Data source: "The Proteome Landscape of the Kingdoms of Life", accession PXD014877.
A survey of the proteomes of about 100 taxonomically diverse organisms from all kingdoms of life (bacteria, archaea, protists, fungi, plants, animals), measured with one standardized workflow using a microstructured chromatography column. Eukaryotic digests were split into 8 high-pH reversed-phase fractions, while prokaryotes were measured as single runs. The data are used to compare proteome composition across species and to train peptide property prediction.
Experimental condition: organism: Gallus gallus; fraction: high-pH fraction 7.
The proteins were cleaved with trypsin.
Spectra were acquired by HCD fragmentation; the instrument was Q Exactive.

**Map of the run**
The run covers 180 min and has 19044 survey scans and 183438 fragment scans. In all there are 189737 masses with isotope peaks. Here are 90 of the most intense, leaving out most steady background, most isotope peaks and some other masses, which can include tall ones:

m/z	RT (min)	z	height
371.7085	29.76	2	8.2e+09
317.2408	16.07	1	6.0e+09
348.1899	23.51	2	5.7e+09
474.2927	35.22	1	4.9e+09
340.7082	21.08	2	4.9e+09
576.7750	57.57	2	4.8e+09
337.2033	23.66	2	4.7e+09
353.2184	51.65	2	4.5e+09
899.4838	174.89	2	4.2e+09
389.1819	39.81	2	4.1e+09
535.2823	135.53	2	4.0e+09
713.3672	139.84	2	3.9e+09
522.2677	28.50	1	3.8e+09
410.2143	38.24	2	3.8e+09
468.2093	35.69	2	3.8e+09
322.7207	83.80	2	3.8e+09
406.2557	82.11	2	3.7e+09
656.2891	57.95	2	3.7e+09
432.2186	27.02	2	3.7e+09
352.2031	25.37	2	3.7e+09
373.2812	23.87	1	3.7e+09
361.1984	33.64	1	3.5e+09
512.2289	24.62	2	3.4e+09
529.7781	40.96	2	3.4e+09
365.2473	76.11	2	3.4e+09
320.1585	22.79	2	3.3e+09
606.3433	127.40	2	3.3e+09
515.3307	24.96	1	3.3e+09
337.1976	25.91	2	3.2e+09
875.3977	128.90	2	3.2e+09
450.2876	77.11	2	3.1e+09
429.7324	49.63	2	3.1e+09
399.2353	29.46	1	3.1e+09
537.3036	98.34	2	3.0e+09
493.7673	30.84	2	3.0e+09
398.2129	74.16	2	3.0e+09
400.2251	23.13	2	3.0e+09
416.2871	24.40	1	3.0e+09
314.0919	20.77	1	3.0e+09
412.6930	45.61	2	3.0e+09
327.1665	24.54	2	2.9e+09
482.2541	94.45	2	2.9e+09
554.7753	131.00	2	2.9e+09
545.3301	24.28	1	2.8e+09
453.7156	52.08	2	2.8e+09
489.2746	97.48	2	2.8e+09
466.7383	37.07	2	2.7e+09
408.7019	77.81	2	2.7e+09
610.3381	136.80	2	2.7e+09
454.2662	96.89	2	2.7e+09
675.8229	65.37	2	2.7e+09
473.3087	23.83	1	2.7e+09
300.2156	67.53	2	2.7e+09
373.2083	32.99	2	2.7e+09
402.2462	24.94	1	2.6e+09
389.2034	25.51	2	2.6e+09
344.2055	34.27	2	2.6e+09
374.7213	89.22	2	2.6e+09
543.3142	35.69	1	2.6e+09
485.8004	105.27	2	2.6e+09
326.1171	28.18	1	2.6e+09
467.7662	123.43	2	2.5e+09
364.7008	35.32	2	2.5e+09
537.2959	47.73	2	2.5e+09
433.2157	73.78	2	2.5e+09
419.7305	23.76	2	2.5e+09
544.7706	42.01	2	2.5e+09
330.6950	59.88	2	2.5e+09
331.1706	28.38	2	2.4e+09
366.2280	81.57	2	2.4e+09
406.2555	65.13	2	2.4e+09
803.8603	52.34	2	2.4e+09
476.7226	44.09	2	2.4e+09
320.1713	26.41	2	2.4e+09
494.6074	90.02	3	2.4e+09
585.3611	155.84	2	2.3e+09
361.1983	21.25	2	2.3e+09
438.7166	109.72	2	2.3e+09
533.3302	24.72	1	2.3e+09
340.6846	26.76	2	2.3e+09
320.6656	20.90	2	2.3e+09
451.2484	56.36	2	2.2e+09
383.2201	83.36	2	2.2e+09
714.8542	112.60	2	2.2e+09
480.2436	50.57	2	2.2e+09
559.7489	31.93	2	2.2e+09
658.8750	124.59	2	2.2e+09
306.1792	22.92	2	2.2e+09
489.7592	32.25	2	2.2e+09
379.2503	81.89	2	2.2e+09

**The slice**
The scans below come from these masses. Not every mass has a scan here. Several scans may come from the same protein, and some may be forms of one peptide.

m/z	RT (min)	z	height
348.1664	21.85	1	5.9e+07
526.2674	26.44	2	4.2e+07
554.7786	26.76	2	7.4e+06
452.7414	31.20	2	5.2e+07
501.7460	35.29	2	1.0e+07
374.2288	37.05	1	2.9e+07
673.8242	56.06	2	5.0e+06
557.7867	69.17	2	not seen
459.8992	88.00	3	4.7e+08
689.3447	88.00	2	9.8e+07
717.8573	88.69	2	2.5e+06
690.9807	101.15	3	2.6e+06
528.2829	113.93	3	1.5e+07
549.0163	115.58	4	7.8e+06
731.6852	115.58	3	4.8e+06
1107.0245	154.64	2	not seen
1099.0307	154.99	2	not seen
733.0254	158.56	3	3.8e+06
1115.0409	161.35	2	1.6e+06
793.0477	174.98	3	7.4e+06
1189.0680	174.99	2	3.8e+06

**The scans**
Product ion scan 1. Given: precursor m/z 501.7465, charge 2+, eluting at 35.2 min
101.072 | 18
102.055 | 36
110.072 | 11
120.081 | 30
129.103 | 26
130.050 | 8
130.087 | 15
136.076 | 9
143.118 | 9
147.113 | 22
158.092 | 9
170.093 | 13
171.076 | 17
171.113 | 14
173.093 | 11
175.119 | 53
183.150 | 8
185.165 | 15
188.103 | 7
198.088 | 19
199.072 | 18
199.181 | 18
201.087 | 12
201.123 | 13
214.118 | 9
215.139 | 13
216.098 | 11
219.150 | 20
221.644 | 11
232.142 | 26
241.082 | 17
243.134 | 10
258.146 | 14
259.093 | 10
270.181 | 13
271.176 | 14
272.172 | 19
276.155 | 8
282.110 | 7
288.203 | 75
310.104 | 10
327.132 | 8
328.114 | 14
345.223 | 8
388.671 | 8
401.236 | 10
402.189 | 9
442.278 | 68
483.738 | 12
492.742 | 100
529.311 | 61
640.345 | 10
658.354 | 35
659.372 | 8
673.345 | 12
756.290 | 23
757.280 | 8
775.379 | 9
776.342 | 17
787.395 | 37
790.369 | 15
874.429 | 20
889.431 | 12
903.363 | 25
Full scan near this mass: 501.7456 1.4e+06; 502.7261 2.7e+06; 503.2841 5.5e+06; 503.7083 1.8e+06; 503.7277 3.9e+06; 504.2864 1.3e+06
Labelled peaks:
y1 175.12
y2 232.14
y3 345.22
y4 442.28
y4++ 221.64
y5 529.31
y6 658.35
y7 787.40
y8 874.43
b2 216.10
y1-NH3 158.09
y6-H2O 640.35
b2-H2O 198.09
b2-NH3 199.07
b3-H2O 327.13
b3-NH3 328.11
a1 101.07
a2 188.10
prec-H2O++ 492.74
internal-IG-CO 143.12
internal-IG 171.11
internal-EE-H2O 241.08
internal-EE 259.09
Imm-E 102.06
First choice: QSEESPIGR
Assignment confidence: secure, 99%
Other candidates: nothing close
From: Solute carrier family 39 member 10 (SLC39A10, A0A8V0Y8D6)

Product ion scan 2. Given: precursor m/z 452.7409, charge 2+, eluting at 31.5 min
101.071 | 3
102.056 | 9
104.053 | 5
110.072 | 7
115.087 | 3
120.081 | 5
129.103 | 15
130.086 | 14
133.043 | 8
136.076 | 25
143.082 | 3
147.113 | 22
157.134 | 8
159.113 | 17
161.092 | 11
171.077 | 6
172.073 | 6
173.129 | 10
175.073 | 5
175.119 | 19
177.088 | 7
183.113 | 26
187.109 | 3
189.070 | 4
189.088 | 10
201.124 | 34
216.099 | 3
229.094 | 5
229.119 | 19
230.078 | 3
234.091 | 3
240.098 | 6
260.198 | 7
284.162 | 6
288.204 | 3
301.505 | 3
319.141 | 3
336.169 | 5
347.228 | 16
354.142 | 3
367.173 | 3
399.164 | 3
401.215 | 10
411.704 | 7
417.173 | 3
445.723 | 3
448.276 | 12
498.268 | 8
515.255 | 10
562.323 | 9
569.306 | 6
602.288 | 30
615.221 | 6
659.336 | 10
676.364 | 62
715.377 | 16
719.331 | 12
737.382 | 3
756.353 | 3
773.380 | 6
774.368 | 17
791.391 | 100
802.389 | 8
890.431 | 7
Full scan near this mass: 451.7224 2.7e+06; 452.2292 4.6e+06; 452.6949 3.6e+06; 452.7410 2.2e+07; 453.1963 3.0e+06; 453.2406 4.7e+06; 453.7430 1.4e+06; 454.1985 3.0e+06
Labelled peaks:
y1 147.11
y2 260.20
y3 347.23
y4 448.28
y5 562.32
y6 676.36
y7 791.39
b2 229.12
y1-H2O 129.10
y1-NH3 130.09
y6-NH3 659.34
y7-H2O 773.38
y7-NH3 774.37
a2 201.12
internal-TS-CO 161.09
internal-TS-H2O 171.08
internal-TS 189.09
internal-NT 216.10
internal-NN 229.09
internal-DN 230.08
internal-NNTS 417.17
First choice: LDNNTSLK
Assignment confidence: secure, 99%
Other candidates: nothing close
From: Isocitrate dehydrogenase [NADP] (IDH1, A0A8V0ZPK4)

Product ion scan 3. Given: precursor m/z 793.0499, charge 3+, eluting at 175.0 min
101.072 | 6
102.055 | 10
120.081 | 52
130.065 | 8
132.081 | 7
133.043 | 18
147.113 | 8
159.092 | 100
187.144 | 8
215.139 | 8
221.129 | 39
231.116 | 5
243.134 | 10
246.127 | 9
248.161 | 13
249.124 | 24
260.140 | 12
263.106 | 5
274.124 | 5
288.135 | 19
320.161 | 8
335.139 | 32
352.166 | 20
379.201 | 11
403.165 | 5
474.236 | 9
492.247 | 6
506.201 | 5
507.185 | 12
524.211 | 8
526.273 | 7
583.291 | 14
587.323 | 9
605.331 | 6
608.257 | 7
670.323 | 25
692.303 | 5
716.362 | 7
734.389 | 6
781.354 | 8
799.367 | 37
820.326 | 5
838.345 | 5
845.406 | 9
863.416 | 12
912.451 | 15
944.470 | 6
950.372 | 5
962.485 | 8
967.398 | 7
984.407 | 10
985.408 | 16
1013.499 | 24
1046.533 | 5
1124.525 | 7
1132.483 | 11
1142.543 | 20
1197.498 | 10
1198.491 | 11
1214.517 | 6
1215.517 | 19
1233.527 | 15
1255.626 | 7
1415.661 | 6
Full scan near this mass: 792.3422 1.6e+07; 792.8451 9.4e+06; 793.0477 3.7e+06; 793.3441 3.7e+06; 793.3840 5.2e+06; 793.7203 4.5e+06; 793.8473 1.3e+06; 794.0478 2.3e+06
Labelled peaks:
y1 147.11
y2 248.16
y3 379.20
y4 526.27
y5 583.29
y6 670.32
y7 799.37
y8 912.45
y9 1013.50
y10 1142.54
y11 1255.63
y12 1415.66
b2 249.12
b3 320.16
b5 492.25
b6 605.33
b8 863.42
b9 962.49
y7-H2O 781.35
y10-H2O 1124.53
b2-H2O 231.12
b5-H2O 474.24
b6-H2O 587.32
b7-H2O 716.36
b8-H2O 845.41
b9-H2O 944.47
a2 221.13
internal-TI-CO 187.14
internal-TI 215.14
internal-LE 243.13
internal-C[Carbamidomethyl]I-CO 246.13
internal-C[Carbamidomethyl]I 274.12
internal-C[Carbamidomethyl]IE 403.17
Imm-E 102.06
Imm-F 120.08
Imm-C(cam) 133.04
First choice: TFATALEEVC[Carbamidomethyl]IETIESGFMTK
Assignment confidence: secure, 99%
Other candidates: nothing close
From: Isocitrate dehydrogenase [NADP] (IDH1, A0A8V0ZPK4)

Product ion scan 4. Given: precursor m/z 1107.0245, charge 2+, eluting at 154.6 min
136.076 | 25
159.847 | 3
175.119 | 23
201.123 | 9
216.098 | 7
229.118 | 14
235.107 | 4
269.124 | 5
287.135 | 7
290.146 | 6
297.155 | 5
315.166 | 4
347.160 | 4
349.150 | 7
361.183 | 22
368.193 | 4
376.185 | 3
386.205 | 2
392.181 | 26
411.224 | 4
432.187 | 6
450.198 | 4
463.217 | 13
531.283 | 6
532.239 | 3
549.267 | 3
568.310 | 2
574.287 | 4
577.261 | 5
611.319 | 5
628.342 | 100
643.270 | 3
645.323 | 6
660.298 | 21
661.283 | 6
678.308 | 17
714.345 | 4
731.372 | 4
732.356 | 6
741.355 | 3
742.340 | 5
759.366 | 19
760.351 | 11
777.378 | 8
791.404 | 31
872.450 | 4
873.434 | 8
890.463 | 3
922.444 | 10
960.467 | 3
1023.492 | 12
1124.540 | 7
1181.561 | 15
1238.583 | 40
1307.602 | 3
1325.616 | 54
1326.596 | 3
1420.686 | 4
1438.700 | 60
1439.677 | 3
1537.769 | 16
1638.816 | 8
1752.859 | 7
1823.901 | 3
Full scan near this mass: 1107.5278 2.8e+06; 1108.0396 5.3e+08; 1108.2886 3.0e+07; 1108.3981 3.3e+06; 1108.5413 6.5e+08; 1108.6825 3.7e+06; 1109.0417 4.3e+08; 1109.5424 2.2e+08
Labelled peaks: no ion series assigned
First choice: no peptide assigned

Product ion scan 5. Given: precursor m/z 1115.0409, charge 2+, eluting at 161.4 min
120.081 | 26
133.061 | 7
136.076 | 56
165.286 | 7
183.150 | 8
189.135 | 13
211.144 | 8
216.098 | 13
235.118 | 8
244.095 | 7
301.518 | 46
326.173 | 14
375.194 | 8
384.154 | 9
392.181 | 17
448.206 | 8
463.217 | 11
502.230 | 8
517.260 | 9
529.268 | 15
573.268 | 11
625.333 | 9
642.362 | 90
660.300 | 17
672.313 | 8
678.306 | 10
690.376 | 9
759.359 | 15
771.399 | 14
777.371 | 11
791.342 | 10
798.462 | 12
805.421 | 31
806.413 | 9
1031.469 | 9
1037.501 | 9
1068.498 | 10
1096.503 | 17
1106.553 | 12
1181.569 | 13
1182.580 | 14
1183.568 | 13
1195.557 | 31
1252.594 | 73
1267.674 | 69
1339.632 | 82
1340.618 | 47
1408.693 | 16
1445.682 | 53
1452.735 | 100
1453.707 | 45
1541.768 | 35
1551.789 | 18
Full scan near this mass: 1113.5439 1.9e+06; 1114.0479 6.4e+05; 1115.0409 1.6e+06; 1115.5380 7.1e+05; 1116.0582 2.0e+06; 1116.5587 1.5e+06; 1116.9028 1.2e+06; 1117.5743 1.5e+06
Labelled peaks:
y1 189.14
y3 375.19
y6 642.36
y7 805.42
y9 1037.50
y11 1195.56
y12 1252.59
y13 1339.63
y14 1452.74
y15 1551.79
b3 392.18
b4 463.22
b6 678.31
b7 777.37
y6-NH3 625.33
b6-H2O 660.30
b7-H2O 759.36
prec-NH3++ 1106.55
internal-NT 216.10
Imm-Y 136.08
First choice: DLYANTVLSGGTTMYPGIADR[Methyl]
Assignment confidence: uncertain, 40%
Other candidates: DLYANTVLSGGTTMYPGLADR[Methyl], uncertain, 40%; DLYANTVLSGGTTMYPGIAD[Methyl]R, outside chance, 10%
From: Actin, cytoplasmic 2 (ACTG1, Q5ZMQ2) (or a close relative)

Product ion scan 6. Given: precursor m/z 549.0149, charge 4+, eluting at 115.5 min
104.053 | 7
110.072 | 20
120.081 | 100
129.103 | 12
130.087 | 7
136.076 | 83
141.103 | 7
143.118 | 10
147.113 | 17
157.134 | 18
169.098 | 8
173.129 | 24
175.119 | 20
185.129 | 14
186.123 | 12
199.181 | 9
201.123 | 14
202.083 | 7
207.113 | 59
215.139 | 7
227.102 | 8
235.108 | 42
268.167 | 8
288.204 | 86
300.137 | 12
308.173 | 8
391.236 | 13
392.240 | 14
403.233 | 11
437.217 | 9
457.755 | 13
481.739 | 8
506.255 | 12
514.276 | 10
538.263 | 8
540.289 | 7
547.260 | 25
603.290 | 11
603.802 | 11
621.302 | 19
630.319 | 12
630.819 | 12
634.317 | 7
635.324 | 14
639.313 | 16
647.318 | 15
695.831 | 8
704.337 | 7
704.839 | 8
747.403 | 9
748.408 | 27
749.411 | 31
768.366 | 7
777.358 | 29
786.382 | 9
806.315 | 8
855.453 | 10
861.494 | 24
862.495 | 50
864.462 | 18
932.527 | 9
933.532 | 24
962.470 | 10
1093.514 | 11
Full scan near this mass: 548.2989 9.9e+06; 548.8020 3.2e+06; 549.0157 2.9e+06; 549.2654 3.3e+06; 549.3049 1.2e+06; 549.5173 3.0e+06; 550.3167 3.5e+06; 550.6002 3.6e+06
Labelled peaks:
y1 175.12
y2 288.20
y3 403.23
y6 777.36
y7 962.47
y7++ 481.74
y8 1093.51
y8++ 547.26
y9++ 603.80
y10++ 647.32
y11++ 704.34
b3 308.17
b4 437.22
b5 538.26
b6 639.31
b7 786.38
y11-NH3++ 695.83
b6-H2O 621.30
b7-H2O 768.37
a2 143.12
Imm-M 104.05
Imm-H 110.07
Imm-F 120.08
y11++ isotope 704.84
First choice: GIHETTFNSIMK[Carbamidomethyl]C[Carbamidomethyl]DVDIR
Assignment confidence: probable, 90%
Other candidates: nothing close
From: Actin, cytoplasmic 2 (ACTG1, Q5ZMQ2) (or a close relative)

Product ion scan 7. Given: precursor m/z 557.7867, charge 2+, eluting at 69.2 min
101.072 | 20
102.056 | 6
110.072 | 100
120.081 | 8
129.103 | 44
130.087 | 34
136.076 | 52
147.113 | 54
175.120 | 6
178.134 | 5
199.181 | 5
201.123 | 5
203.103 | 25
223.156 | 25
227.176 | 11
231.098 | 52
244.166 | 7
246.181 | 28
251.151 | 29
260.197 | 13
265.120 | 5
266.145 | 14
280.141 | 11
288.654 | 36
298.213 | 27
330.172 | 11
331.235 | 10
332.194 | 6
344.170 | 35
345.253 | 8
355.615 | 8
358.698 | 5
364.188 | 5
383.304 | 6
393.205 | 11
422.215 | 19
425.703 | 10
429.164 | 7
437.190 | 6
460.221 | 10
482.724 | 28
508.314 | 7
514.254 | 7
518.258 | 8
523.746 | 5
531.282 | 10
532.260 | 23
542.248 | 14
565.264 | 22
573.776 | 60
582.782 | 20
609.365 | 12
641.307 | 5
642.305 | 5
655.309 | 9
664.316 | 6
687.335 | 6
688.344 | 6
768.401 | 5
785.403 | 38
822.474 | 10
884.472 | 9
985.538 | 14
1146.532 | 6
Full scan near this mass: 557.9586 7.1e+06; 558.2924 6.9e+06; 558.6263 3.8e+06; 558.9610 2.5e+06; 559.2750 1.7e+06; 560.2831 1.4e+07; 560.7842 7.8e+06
Labelled peaks:
y1 147.11
y2 244.17
y6 688.34
y7 785.40
y7++ 393.21
y8 884.47
b2 231.10
b3 330.17
b5 514.25
y1-H2O 129.10
y1-NH3 130.09
a2 203.10
internal-PSED 429.16
internal-PSEDL 542.25
Imm-E 102.06
First choice: TEVPSEDLPK
Assignment confidence: probable, 85%
Other candidates: nothing close
From: CUE domain containing 2 (CUEDC2, A0A1D5P910)
Likely co-fragmented peptide: HLGNHQYNVTYVVK/3 at m/z 557.96, with y2 246.18, b2 251.15, y3 345.25, b4 422.22, y4 508.31, y5 609.37, b6 687.34, y7 822.47, y8 985.54

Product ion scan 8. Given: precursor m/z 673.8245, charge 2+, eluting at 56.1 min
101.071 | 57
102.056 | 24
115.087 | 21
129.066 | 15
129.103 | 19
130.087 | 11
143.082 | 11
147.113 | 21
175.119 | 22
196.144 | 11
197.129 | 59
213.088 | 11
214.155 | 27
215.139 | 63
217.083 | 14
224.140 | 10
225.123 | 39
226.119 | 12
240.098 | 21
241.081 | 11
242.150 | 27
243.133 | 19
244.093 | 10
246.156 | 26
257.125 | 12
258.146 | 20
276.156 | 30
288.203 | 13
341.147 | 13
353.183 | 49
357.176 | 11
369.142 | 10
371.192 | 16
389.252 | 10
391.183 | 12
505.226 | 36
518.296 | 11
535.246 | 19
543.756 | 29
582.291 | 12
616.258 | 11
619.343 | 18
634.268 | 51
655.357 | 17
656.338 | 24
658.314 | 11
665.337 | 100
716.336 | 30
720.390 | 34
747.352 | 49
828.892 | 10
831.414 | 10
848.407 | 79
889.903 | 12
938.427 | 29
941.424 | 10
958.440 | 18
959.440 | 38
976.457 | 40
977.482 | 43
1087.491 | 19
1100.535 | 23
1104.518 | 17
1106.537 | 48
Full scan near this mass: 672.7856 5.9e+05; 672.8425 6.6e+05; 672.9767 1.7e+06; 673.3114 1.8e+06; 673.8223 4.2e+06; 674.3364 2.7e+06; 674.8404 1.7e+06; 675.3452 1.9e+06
Labelled peaks:
y1 147.11
y2 276.16
y3 391.18
y4 505.23
y5 634.27
y6 747.35
y7 848.41
y8 976.46
y9 1104.52
b2 243.13
b3 371.19
y1-H2O 129.10
y1-NH3 130.09
y2-H2O 258.15
y5-H2O 616.26
y8-H2O 958.44
y8-NH3 959.44
y9-NH3 1087.49
y9-H2O++ 543.76
b2-H2O 225.12
b3-H2O 353.18
b5-H2O 582.29
a1 102.06
a2 215.14
internal-LQ-CO 214.16
internal-LQ 242.15
internal-EN 244.09
internal-QQ 257.13
internal-LEN 357.18
Imm-Q 101.07
First choice: ELQQTLENDEK
Assignment confidence: secure, 99%
Other candidates: nothing close
From: THO complex subunit 7 (THOC7, Q6I9Y2, Homo sapiens)

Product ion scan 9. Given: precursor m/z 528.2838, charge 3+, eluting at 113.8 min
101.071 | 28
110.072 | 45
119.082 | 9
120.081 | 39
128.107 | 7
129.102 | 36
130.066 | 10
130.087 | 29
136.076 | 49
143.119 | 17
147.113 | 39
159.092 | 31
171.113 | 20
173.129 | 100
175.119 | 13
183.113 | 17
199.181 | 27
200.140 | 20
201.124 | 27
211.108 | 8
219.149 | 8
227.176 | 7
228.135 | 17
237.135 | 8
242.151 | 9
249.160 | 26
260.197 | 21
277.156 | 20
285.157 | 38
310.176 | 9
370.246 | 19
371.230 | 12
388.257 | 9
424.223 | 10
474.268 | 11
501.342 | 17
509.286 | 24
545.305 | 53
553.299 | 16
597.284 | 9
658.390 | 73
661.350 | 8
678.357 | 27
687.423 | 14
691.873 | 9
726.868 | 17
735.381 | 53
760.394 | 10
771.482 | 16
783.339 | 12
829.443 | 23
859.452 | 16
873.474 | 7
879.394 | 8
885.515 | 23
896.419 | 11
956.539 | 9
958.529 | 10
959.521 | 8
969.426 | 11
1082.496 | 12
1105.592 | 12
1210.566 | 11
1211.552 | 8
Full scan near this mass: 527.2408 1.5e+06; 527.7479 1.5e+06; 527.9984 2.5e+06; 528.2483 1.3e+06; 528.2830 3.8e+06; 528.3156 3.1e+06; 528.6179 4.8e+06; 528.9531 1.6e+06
Labelled peaks:
y1 147.11
y2 260.20
y3 388.26
y4 501.34
y5 687.42
y7 873.47
y11++ 678.36
y12++ 735.38
b2 228.14
b8 896.42
b9 1082.50
y1-H2O 129.10
y1-NH3 130.09
y3-H2O 370.25
y3-NH3 371.23
y12-NH3++ 726.87
b2-NH3 211.11
b8-NH3 879.39
a2 200.14
Imm-Q 101.07
Imm-W 159.09
First choice: LNNRPDADWLQLK
Assignment confidence: secure, 99%
Other candidates: nothing close
From: Solute carrier family 39 member 10 (SLC39A10, A0A8V0Y8D6)

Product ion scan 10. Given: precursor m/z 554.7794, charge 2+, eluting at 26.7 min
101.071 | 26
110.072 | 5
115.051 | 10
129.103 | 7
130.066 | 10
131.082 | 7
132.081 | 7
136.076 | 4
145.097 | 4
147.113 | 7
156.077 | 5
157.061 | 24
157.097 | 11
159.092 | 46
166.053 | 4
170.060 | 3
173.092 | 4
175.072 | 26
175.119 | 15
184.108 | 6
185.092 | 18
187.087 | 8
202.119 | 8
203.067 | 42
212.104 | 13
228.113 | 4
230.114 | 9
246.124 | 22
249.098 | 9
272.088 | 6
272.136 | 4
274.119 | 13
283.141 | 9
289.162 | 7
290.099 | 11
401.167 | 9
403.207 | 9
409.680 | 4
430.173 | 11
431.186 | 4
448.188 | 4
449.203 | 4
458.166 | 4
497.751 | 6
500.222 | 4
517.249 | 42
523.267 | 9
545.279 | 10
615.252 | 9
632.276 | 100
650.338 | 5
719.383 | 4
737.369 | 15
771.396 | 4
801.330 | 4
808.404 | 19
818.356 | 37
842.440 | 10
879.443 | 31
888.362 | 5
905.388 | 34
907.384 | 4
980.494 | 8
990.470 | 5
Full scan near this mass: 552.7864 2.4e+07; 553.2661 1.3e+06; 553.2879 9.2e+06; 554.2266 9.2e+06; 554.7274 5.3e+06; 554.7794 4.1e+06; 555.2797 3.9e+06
Labelled peaks:
y1 147.11
y6 650.34
y7 737.37
y8 808.40
y9 879.44
y10 980.49
b2 230.11
y1-H2O 129.10
b2-H2O 212.10
b3-H2O 283.14
a1 101.07
a2 202.12
First choice: [Carbamidomethyl]-ATAASSSSLEK
Assignment confidence: probable, 85%
Other candidates: nothing close
From: Actin, cytoplasmic 2 (ACTG1, Q5ZMQ2) (or a close relative)

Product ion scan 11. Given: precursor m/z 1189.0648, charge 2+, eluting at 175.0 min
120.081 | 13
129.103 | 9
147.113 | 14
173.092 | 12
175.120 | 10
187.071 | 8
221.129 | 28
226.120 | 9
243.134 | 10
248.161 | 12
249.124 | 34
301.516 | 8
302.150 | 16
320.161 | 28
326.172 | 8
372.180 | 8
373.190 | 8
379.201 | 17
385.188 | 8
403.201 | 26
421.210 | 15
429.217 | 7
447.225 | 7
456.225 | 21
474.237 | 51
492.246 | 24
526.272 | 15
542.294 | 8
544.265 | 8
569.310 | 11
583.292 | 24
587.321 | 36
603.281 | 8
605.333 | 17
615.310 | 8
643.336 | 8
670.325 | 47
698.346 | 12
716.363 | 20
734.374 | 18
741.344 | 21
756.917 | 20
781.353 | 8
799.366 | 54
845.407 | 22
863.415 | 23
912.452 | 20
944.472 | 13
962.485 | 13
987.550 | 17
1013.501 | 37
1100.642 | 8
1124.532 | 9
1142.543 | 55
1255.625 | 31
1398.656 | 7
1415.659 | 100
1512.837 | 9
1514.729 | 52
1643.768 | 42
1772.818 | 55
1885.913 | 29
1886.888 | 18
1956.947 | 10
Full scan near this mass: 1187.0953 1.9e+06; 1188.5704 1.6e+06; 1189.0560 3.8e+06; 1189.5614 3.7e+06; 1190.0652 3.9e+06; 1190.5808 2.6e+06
Same neutral mass as scan 3, at another charge and at about the same time. Shared peaks include scan 3's y5, y6, y7, y8, y9, y10, y11 and y12.
Labelled peaks:
y1 147.11
y2 248.16
y3 379.20
y4 526.27
y5 583.29
y6 670.33
y7 799.37
y8 912.45
y9 1013.50
y10 1142.54
y11 1255.63
y12 1415.66
y13 1514.73
y14 1643.77
y15 1772.82
y16 1885.91
y17 1956.95
b2 249.12
b3 320.16
b4 421.21
b5 492.25
b6 605.33
b7 734.37
b8 863.42
b9 962.49
y1-H2O 129.10
y7-H2O 781.35
y10-H2O 1124.53
b3-H2O 302.15
b4-H2O 403.20
b5-H2O 474.24
b6-H2O 587.32
b7-H2O 716.36
b8-H2O 845.41
b9-H2O 944.47
a2 221.13
internal-AT 173.09
internal-LE 243.13
internal-LEE 372.18
internal-VC[Carbamidomethyl]I 373.19
Imm-F 120.08
First choice: TFATALEEVC[Carbamidomethyl]IETIESGFMTK
Assignment confidence: secure, 99%
Other candidates: nothing close
From: Isocitrate dehydrogenase [NADP] (IDH1, A0A8V0ZPK4)

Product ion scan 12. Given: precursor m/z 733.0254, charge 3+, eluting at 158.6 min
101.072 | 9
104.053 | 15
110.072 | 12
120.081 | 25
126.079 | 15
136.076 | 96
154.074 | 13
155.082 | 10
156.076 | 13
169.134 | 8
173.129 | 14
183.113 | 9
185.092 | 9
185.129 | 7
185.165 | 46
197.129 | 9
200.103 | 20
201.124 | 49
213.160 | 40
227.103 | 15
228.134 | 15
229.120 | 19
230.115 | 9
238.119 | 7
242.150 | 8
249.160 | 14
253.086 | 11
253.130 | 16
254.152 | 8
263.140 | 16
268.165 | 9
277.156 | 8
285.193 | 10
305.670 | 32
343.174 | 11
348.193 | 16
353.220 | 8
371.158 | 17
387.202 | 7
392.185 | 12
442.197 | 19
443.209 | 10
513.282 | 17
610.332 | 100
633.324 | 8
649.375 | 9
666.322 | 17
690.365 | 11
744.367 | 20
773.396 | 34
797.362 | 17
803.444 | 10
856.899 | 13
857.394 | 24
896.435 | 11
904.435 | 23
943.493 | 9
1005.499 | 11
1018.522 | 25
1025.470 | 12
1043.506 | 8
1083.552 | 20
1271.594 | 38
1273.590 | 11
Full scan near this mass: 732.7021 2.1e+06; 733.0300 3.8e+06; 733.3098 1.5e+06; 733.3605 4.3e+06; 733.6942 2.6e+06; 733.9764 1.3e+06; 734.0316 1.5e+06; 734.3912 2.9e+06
Labelled peaks:
y3 343.17
y5 513.28
y6 610.33
y6++ 305.67
y7 773.40
y7++ 387.20
y8 904.44
y9 1005.50
b2 229.12
b3 392.19
a2 201.12
internal-GIA 242.15
internal-PGI 268.17
internal-LYA 348.19
Imm-M 104.05
Imm-Y 136.08
First choice: DLYANTVLSGGTTMYPGIAD[Dehydrated]R
Assignment confidence: outside chance, 20%
Other candidates: DLYANTVLSGGTTMYPGLAD[Dehydrated]R, outside chance, 20%
Leucine and isoleucine cannot be told apart here.
From: Actin, cytoplasmic 2 (ACTG1, Q5ZMQ2) (or a close relative), if the peptide is right

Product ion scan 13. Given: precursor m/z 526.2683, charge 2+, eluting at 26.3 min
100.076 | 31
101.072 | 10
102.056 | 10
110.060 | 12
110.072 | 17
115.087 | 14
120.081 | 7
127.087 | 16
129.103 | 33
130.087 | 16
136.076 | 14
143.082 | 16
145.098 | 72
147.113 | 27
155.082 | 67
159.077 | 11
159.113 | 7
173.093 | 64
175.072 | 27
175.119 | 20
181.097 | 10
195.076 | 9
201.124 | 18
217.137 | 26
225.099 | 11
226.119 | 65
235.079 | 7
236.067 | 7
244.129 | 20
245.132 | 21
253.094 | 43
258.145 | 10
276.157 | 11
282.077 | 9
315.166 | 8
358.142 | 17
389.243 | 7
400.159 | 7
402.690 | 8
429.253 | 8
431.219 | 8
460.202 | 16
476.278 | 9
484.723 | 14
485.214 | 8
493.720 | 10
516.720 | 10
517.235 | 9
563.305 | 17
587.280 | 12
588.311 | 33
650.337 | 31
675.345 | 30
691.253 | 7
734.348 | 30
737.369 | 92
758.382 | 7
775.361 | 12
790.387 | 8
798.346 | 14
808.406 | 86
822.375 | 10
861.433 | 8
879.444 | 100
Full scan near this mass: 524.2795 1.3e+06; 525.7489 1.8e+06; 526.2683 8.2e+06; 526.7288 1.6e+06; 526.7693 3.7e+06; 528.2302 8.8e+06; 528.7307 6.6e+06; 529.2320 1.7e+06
Compared with scan 10, this peptide measures about 57.02 Da lighter. Shared peaks include scan 10's y1, y6, y7, y8 and y9. Moved by the same mass: scan 10's b2 to 173.09.
Labelled peaks:
y1 147.11
y2 276.16
y3 389.24
y5 563.31
y6 650.34
y7 737.37
y8 808.41
y9 879.44
b2 173.09
b3 244.13
b4 315.17
y1-H2O 129.10
y1-NH3 130.09
y2-H2O 258.15
y9-H2O 861.43
y9-H2O++ 431.22
b2-H2O 155.08
b3-H2O 226.12
a2 145.10
internal-AA-CO 115.09
internal-AA 143.08
internal-AS 159.08
internal-SS 175.07
internal-SL 201.12
Imm-E 102.06
First choice: ATAASSSSLEK
Assignment confidence: secure, 99%
Other candidates: nothing close
From: Actin, cytoplasmic 2 (ACTG1, Q5ZMQ2) (or a close relative)

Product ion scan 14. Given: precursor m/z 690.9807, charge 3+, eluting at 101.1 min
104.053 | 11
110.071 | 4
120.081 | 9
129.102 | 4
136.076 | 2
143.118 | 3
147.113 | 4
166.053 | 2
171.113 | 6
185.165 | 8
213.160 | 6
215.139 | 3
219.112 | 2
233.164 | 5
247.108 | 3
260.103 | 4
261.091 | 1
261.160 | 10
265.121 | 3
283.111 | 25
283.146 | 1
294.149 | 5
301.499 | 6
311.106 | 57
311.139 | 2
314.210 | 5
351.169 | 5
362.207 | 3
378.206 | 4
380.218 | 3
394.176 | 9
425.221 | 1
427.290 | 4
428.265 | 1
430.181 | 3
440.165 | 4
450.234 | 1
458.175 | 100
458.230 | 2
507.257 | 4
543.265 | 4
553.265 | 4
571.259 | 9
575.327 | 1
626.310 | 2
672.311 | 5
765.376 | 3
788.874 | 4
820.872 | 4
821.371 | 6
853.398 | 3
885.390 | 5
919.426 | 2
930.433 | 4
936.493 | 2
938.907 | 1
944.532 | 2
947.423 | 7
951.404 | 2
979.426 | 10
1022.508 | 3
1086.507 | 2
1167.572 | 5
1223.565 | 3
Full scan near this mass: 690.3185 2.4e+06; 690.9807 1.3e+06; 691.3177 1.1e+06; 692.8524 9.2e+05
Labelled peaks:
y1 147.11
y2 294.15
y9 1086.51
y10 1223.57
y14++ 820.87
y15++ 885.39
y17++ 979.43
b2 171.11
y1-H2O 129.10
y9-CH4SO 1022.51
y14-CH4SO++ 788.87
y15-CH4SO++ 853.40
y17-CH4SO++ 947.42
a2 143.12
Imm-M 104.05
Imm-H 110.07
Imm-F 120.08
y14++ isotope 821.37
First choice: LGMESC[Carbamidomethyl]GIHETTFNSIM[Oxidation]K
Assignment confidence: probable, 90%
Other candidates: nothing close
From: Actin, cytoplasmic 2 (ACTG1, Q5ZMQ2) (or a close relative)

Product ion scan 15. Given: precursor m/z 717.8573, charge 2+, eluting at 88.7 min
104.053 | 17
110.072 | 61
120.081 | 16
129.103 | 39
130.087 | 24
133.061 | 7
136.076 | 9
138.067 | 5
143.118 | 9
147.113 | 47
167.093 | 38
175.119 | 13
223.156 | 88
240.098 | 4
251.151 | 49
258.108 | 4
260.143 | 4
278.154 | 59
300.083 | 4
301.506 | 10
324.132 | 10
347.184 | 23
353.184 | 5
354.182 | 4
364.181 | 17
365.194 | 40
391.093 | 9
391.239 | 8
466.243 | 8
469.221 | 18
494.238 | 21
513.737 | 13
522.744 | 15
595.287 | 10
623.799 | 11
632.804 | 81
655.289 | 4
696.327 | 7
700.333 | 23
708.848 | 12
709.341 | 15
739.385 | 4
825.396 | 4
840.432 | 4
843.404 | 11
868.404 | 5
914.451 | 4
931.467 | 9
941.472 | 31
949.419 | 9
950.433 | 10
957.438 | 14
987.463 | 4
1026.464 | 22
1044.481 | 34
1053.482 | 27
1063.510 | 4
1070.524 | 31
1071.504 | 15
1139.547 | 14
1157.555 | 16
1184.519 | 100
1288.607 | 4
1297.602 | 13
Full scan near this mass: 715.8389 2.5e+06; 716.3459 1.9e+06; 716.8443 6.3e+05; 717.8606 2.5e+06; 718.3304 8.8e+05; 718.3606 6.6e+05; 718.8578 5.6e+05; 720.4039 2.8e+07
Labelled peaks:
y1 147.11
y2 278.15
y3 391.24
y6 739.39
y7 840.43
y8 941.47
y9 1070.52
y10++ 632.80
b3 365.19
b4 494.24
b5 595.29
b6 696.33
b7 843.40
b8 957.44
b9 1044.48
b9++ 522.74
b10 1157.56
b11 1288.61
y1-H2O 129.10
y1-NH3 130.09
y2-H2O 260.14
y10-H2O++ 623.80
b3-H2O 347.18
b7-H2O 825.40
b9-H2O 1026.46
b9-H2O++ 513.74
b10-H2O 1139.55
a2 143.12
a4 466.24
prec-H2O++ 708.85
prec-NH3++ 709.34
internal-H[Carbamidomethyl]E 324.13
Imm-M 104.05
Imm-H 110.07
Imm-F 120.08
First choice: GIH[Carbamidomethyl]ETTFNSIMK
Assignment confidence: favoured, 75%
Other candidates: nothing close
From: Actin, cytoplasmic 2 (ACTG1, Q5ZMQ2) (or a close relative), if the peptide is right

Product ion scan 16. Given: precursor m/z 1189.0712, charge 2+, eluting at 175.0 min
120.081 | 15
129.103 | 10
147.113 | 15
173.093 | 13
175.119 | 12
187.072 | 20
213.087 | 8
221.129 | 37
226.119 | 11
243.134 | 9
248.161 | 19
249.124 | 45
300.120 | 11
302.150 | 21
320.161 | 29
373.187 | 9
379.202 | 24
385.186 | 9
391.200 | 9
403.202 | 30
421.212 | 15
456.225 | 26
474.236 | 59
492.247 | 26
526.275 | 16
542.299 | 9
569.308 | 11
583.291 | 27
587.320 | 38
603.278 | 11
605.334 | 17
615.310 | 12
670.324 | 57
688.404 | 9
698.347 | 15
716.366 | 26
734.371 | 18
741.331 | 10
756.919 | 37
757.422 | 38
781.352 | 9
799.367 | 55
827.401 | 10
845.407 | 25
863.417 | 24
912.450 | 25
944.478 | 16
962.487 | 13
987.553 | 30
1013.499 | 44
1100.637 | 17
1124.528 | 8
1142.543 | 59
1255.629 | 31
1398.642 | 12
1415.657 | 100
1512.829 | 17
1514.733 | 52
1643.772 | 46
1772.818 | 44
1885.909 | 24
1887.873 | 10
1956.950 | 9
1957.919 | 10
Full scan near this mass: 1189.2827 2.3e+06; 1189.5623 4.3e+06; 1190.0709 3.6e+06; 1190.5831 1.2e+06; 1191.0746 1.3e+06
The same neutral mass as scan 3, in a different charge state and at about the same time. The peaks in common include scan 3's y5, y6, y7, y8, y9, y10, y11 and y12.
Labelled peaks:
y1 147.11
y2 248.16
y3 379.20
y4 526.28
y5 583.29
y6 670.32
y7 799.37
y8 912.45
y9 1013.50
y10 1142.54
y11 1255.63
y12 1415.66
y13 1514.73
y14 1643.77
y15 1772.82
y16 1885.91
y17 1956.95
b2 249.12
b3 320.16
b4 421.21
b5 492.25
b6 605.33
b7 734.37
b8 863.42
b9 962.49
y1-H2O 129.10
y7-H2O 781.35
y10-H2O 1124.53
y12-NH3 1398.64
b3-H2O 302.15
b4-H2O 403.20
b5-H2O 474.24
b6-H2O 587.32
b7-H2O 716.37
b8-H2O 845.41
b9-H2O 944.48
a2 221.13
internal-AT 173.09
internal-LE 243.13
internal-FATA 391.20
Imm-F 120.08
First choice: TFATALEEVC[Carbamidomethyl]IETIESGFMTK
Assignment confidence: secure, 99%
Other candidates: nothing close
From: Isocitrate dehydrogenase [NADP] (IDH1, A0A8V0ZPK4)

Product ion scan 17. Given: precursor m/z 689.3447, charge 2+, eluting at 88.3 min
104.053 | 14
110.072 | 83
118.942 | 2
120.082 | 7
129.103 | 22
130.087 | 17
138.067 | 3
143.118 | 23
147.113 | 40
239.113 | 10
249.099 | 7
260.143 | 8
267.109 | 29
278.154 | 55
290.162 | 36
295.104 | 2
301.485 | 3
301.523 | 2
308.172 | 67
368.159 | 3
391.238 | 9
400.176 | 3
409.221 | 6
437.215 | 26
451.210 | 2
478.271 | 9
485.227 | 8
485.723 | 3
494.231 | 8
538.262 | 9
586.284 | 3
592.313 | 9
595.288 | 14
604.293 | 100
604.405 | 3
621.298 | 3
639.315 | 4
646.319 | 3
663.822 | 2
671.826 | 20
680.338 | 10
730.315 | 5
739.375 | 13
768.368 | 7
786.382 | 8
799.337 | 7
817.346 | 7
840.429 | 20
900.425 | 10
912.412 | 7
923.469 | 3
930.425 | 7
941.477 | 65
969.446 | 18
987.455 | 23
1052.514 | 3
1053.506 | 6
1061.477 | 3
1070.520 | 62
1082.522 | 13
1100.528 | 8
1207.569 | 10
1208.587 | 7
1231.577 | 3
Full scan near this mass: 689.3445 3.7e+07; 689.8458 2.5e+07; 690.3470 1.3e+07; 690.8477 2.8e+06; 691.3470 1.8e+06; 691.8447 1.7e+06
Compared with scan 6, this peptide measures about 815.36 Da lighter. Shared peaks include that scan's b3, b4, b5, b6 and b7. Shifted by that mass: scan 6's y7 to 147.11 (y1 here), y8 to 278.15 (y2 here).
Labelled peaks:
y1 147.11
y2 278.15
y3 391.24
y4 478.27
y5 592.31
y6 739.38
y7 840.43
y8 941.48
y9 1070.52
y10 1207.57
y10++ 604.29
b3 308.17
b4 437.22
b5 538.26
b6 639.32
b7 786.38
b8 900.43
b9 987.46
b9++ 494.23
b10 1100.53
b11 1231.58
y1-H2O 129.10
y1-NH3 130.09
y2-H2O 260.14
y8-H2O 923.47
y9-H2O 1052.51
y10-H2O++ 595.29
b3-H2O 290.16
b6-H2O 621.30
b7-H2O 768.37
b9-H2O 969.45
b9-H2O++ 485.23
b10-H2O 1082.52
a2 143.12
a4 409.22
prec-H2O++ 680.34
internal-HE-CO 239.11
internal-HE-H2O 249.10
internal-HE 267.11
internal-HET 368.16
Imm-M 104.05
Imm-H 110.07
Imm-F 120.08
First choice: GIHETTFNSIMK
Assignment confidence: secure, 99%
Other candidates: nothing close
From: Actin, cytoplasmic 2 (ACTG1, Q5ZMQ2) (or a close relative)

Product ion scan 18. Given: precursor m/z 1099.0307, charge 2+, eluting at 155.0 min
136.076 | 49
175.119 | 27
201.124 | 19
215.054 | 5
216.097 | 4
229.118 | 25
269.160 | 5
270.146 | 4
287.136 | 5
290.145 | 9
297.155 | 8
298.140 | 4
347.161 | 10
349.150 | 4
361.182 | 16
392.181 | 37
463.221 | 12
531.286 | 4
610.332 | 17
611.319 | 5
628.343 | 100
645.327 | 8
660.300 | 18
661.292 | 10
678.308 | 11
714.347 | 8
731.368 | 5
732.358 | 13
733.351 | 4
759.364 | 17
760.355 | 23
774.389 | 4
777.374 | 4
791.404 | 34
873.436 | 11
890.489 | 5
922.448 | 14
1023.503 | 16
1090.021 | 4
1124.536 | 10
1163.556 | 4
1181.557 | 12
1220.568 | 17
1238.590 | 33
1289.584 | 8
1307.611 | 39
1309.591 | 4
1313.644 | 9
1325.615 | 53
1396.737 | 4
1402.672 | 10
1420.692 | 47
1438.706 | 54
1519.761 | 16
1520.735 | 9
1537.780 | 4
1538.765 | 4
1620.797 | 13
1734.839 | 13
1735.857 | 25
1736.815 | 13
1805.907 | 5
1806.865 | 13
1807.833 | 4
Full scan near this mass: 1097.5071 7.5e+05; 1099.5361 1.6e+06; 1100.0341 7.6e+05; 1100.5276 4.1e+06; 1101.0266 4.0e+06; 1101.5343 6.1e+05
Labelled peaks:
y1 175.12
y2 290.15
y3 361.18
y5 531.29
y6 628.34
y7 791.40
y8 922.45
y9 1023.50
y10 1124.54
y11 1181.56
y12 1238.59
y13 1307.61
y14 1420.69
y15 1519.76
y16 1620.80
y17 1734.84
y18 1805.91
b2 229.12
b3 392.18
b4 463.22
b6 678.31
b7 777.37
y6-H2O 610.33
y6-NH3 611.32
y7-NH3 774.39
y11-H2O 1163.56
y12-H2O 1220.57
y13-H2O 1289.58
y14-H2O 1402.67
b6-H2O 660.30
b6-NH3 661.29
b7-H2O 759.36
b7-NH3 760.36
b8-NH3 873.44
a2 201.12
prec-H2O++ 1090.02
internal-NT 216.10
internal-ANT 287.14
internal-LS[Dehydrated]GG 297.16
internal-YAN 349.15
Imm-Y 136.08
First choice: DLYANTVLS[Dehydrated]GGTTMYPGIADR
Assignment confidence: probable, 85%
Other candidates: nothing close
From: Actin, cytoplasmic 2 (ACTG1, Q5ZMQ2) (or a close relative)

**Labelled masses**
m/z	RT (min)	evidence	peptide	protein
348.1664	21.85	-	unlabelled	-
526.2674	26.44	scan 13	ATAASSSSLEK	ACTG1 (or a close relative)
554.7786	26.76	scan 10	[Carbamidomethyl]-ATAASSSSLEK	ACTG1 (or a close relative)
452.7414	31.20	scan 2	LDNNTSLK	IDH1
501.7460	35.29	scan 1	QSEESPIGR	SLC39A10
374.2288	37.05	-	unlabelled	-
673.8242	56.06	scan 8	ELQQTLENDEK	THOC7
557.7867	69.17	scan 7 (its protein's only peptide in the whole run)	TEVPSEDLPK	CUEDC2 (rests on one peptide)
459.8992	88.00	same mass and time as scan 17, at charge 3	GIHETTFNSIMK	ACTG1 (or a close relative)
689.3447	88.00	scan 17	GIHETTFNSIMK	ACTG1 (or a close relative)
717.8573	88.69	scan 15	GIH[Carbamidomethyl]ETTFNSIMK (uncertain)	ACTG1 (or a close relative), if the peptide is right
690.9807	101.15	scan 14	LGMESC[Carbamidomethyl]GIHETTFNSIM[Oxidation]K	ACTG1 (or a close relative)
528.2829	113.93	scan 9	LNNRPDADWLQLK	SLC39A10
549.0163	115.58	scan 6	GIHETTFNSIMK[Carbamidomethyl]C[Carbamidomethyl]DVDIR	ACTG1 (or a close relative)
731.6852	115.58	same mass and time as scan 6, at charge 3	GIHETTFNSIMK[Carbamidomethyl]C[Carbamidomethyl]DVDIR	ACTG1 (or a close relative)
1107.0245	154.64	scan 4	unlabelled	-
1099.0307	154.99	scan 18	DLYANTVLS[Dehydrated]GGTTMYPGIADR	ACTG1 (or a close relative)
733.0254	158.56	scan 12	DLYANTVLSGGTTMYPGIAD[Dehydrated]R (only a guess)	ACTG1 (or a close relative), if the peptide is right
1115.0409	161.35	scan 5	DLYANTVLSGGTTMYPGIADR[Methyl] (site uncertain)	ACTG1 (or a close relative)
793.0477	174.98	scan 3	TFATALEEVC[Carbamidomethyl]IETIESGFMTK	IDH1
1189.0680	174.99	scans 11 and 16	TFATALEEVC[Carbamidomethyl]IETIESGFMTK	IDH1

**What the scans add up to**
- Scans 1 and 9: 2 peptides of Solute carrier family 39 member 10 (SLC39A10, A0A8V0Y8D6). These scans cover residues 596-604 and 611-623 of its 893 residues.
- Scans 2, 3, 11 and 16: 2 peptides of Isocitrate dehydrogenase [NADP] (IDH1, A0A8V0ZPK4). These scans cover residues 375-403 of its 444 residues.
- Scans 5, 6, 10, 13, 14, 17 and 18: 5 peptides of Actin, cytoplasmic 2 (ACTG1, Q5ZMQ2). These scans cover residues 228-238, 267-290 and 292-312 of its 375 residues. Each could also come from a close relative. Scans 12 and 15 may belong here too.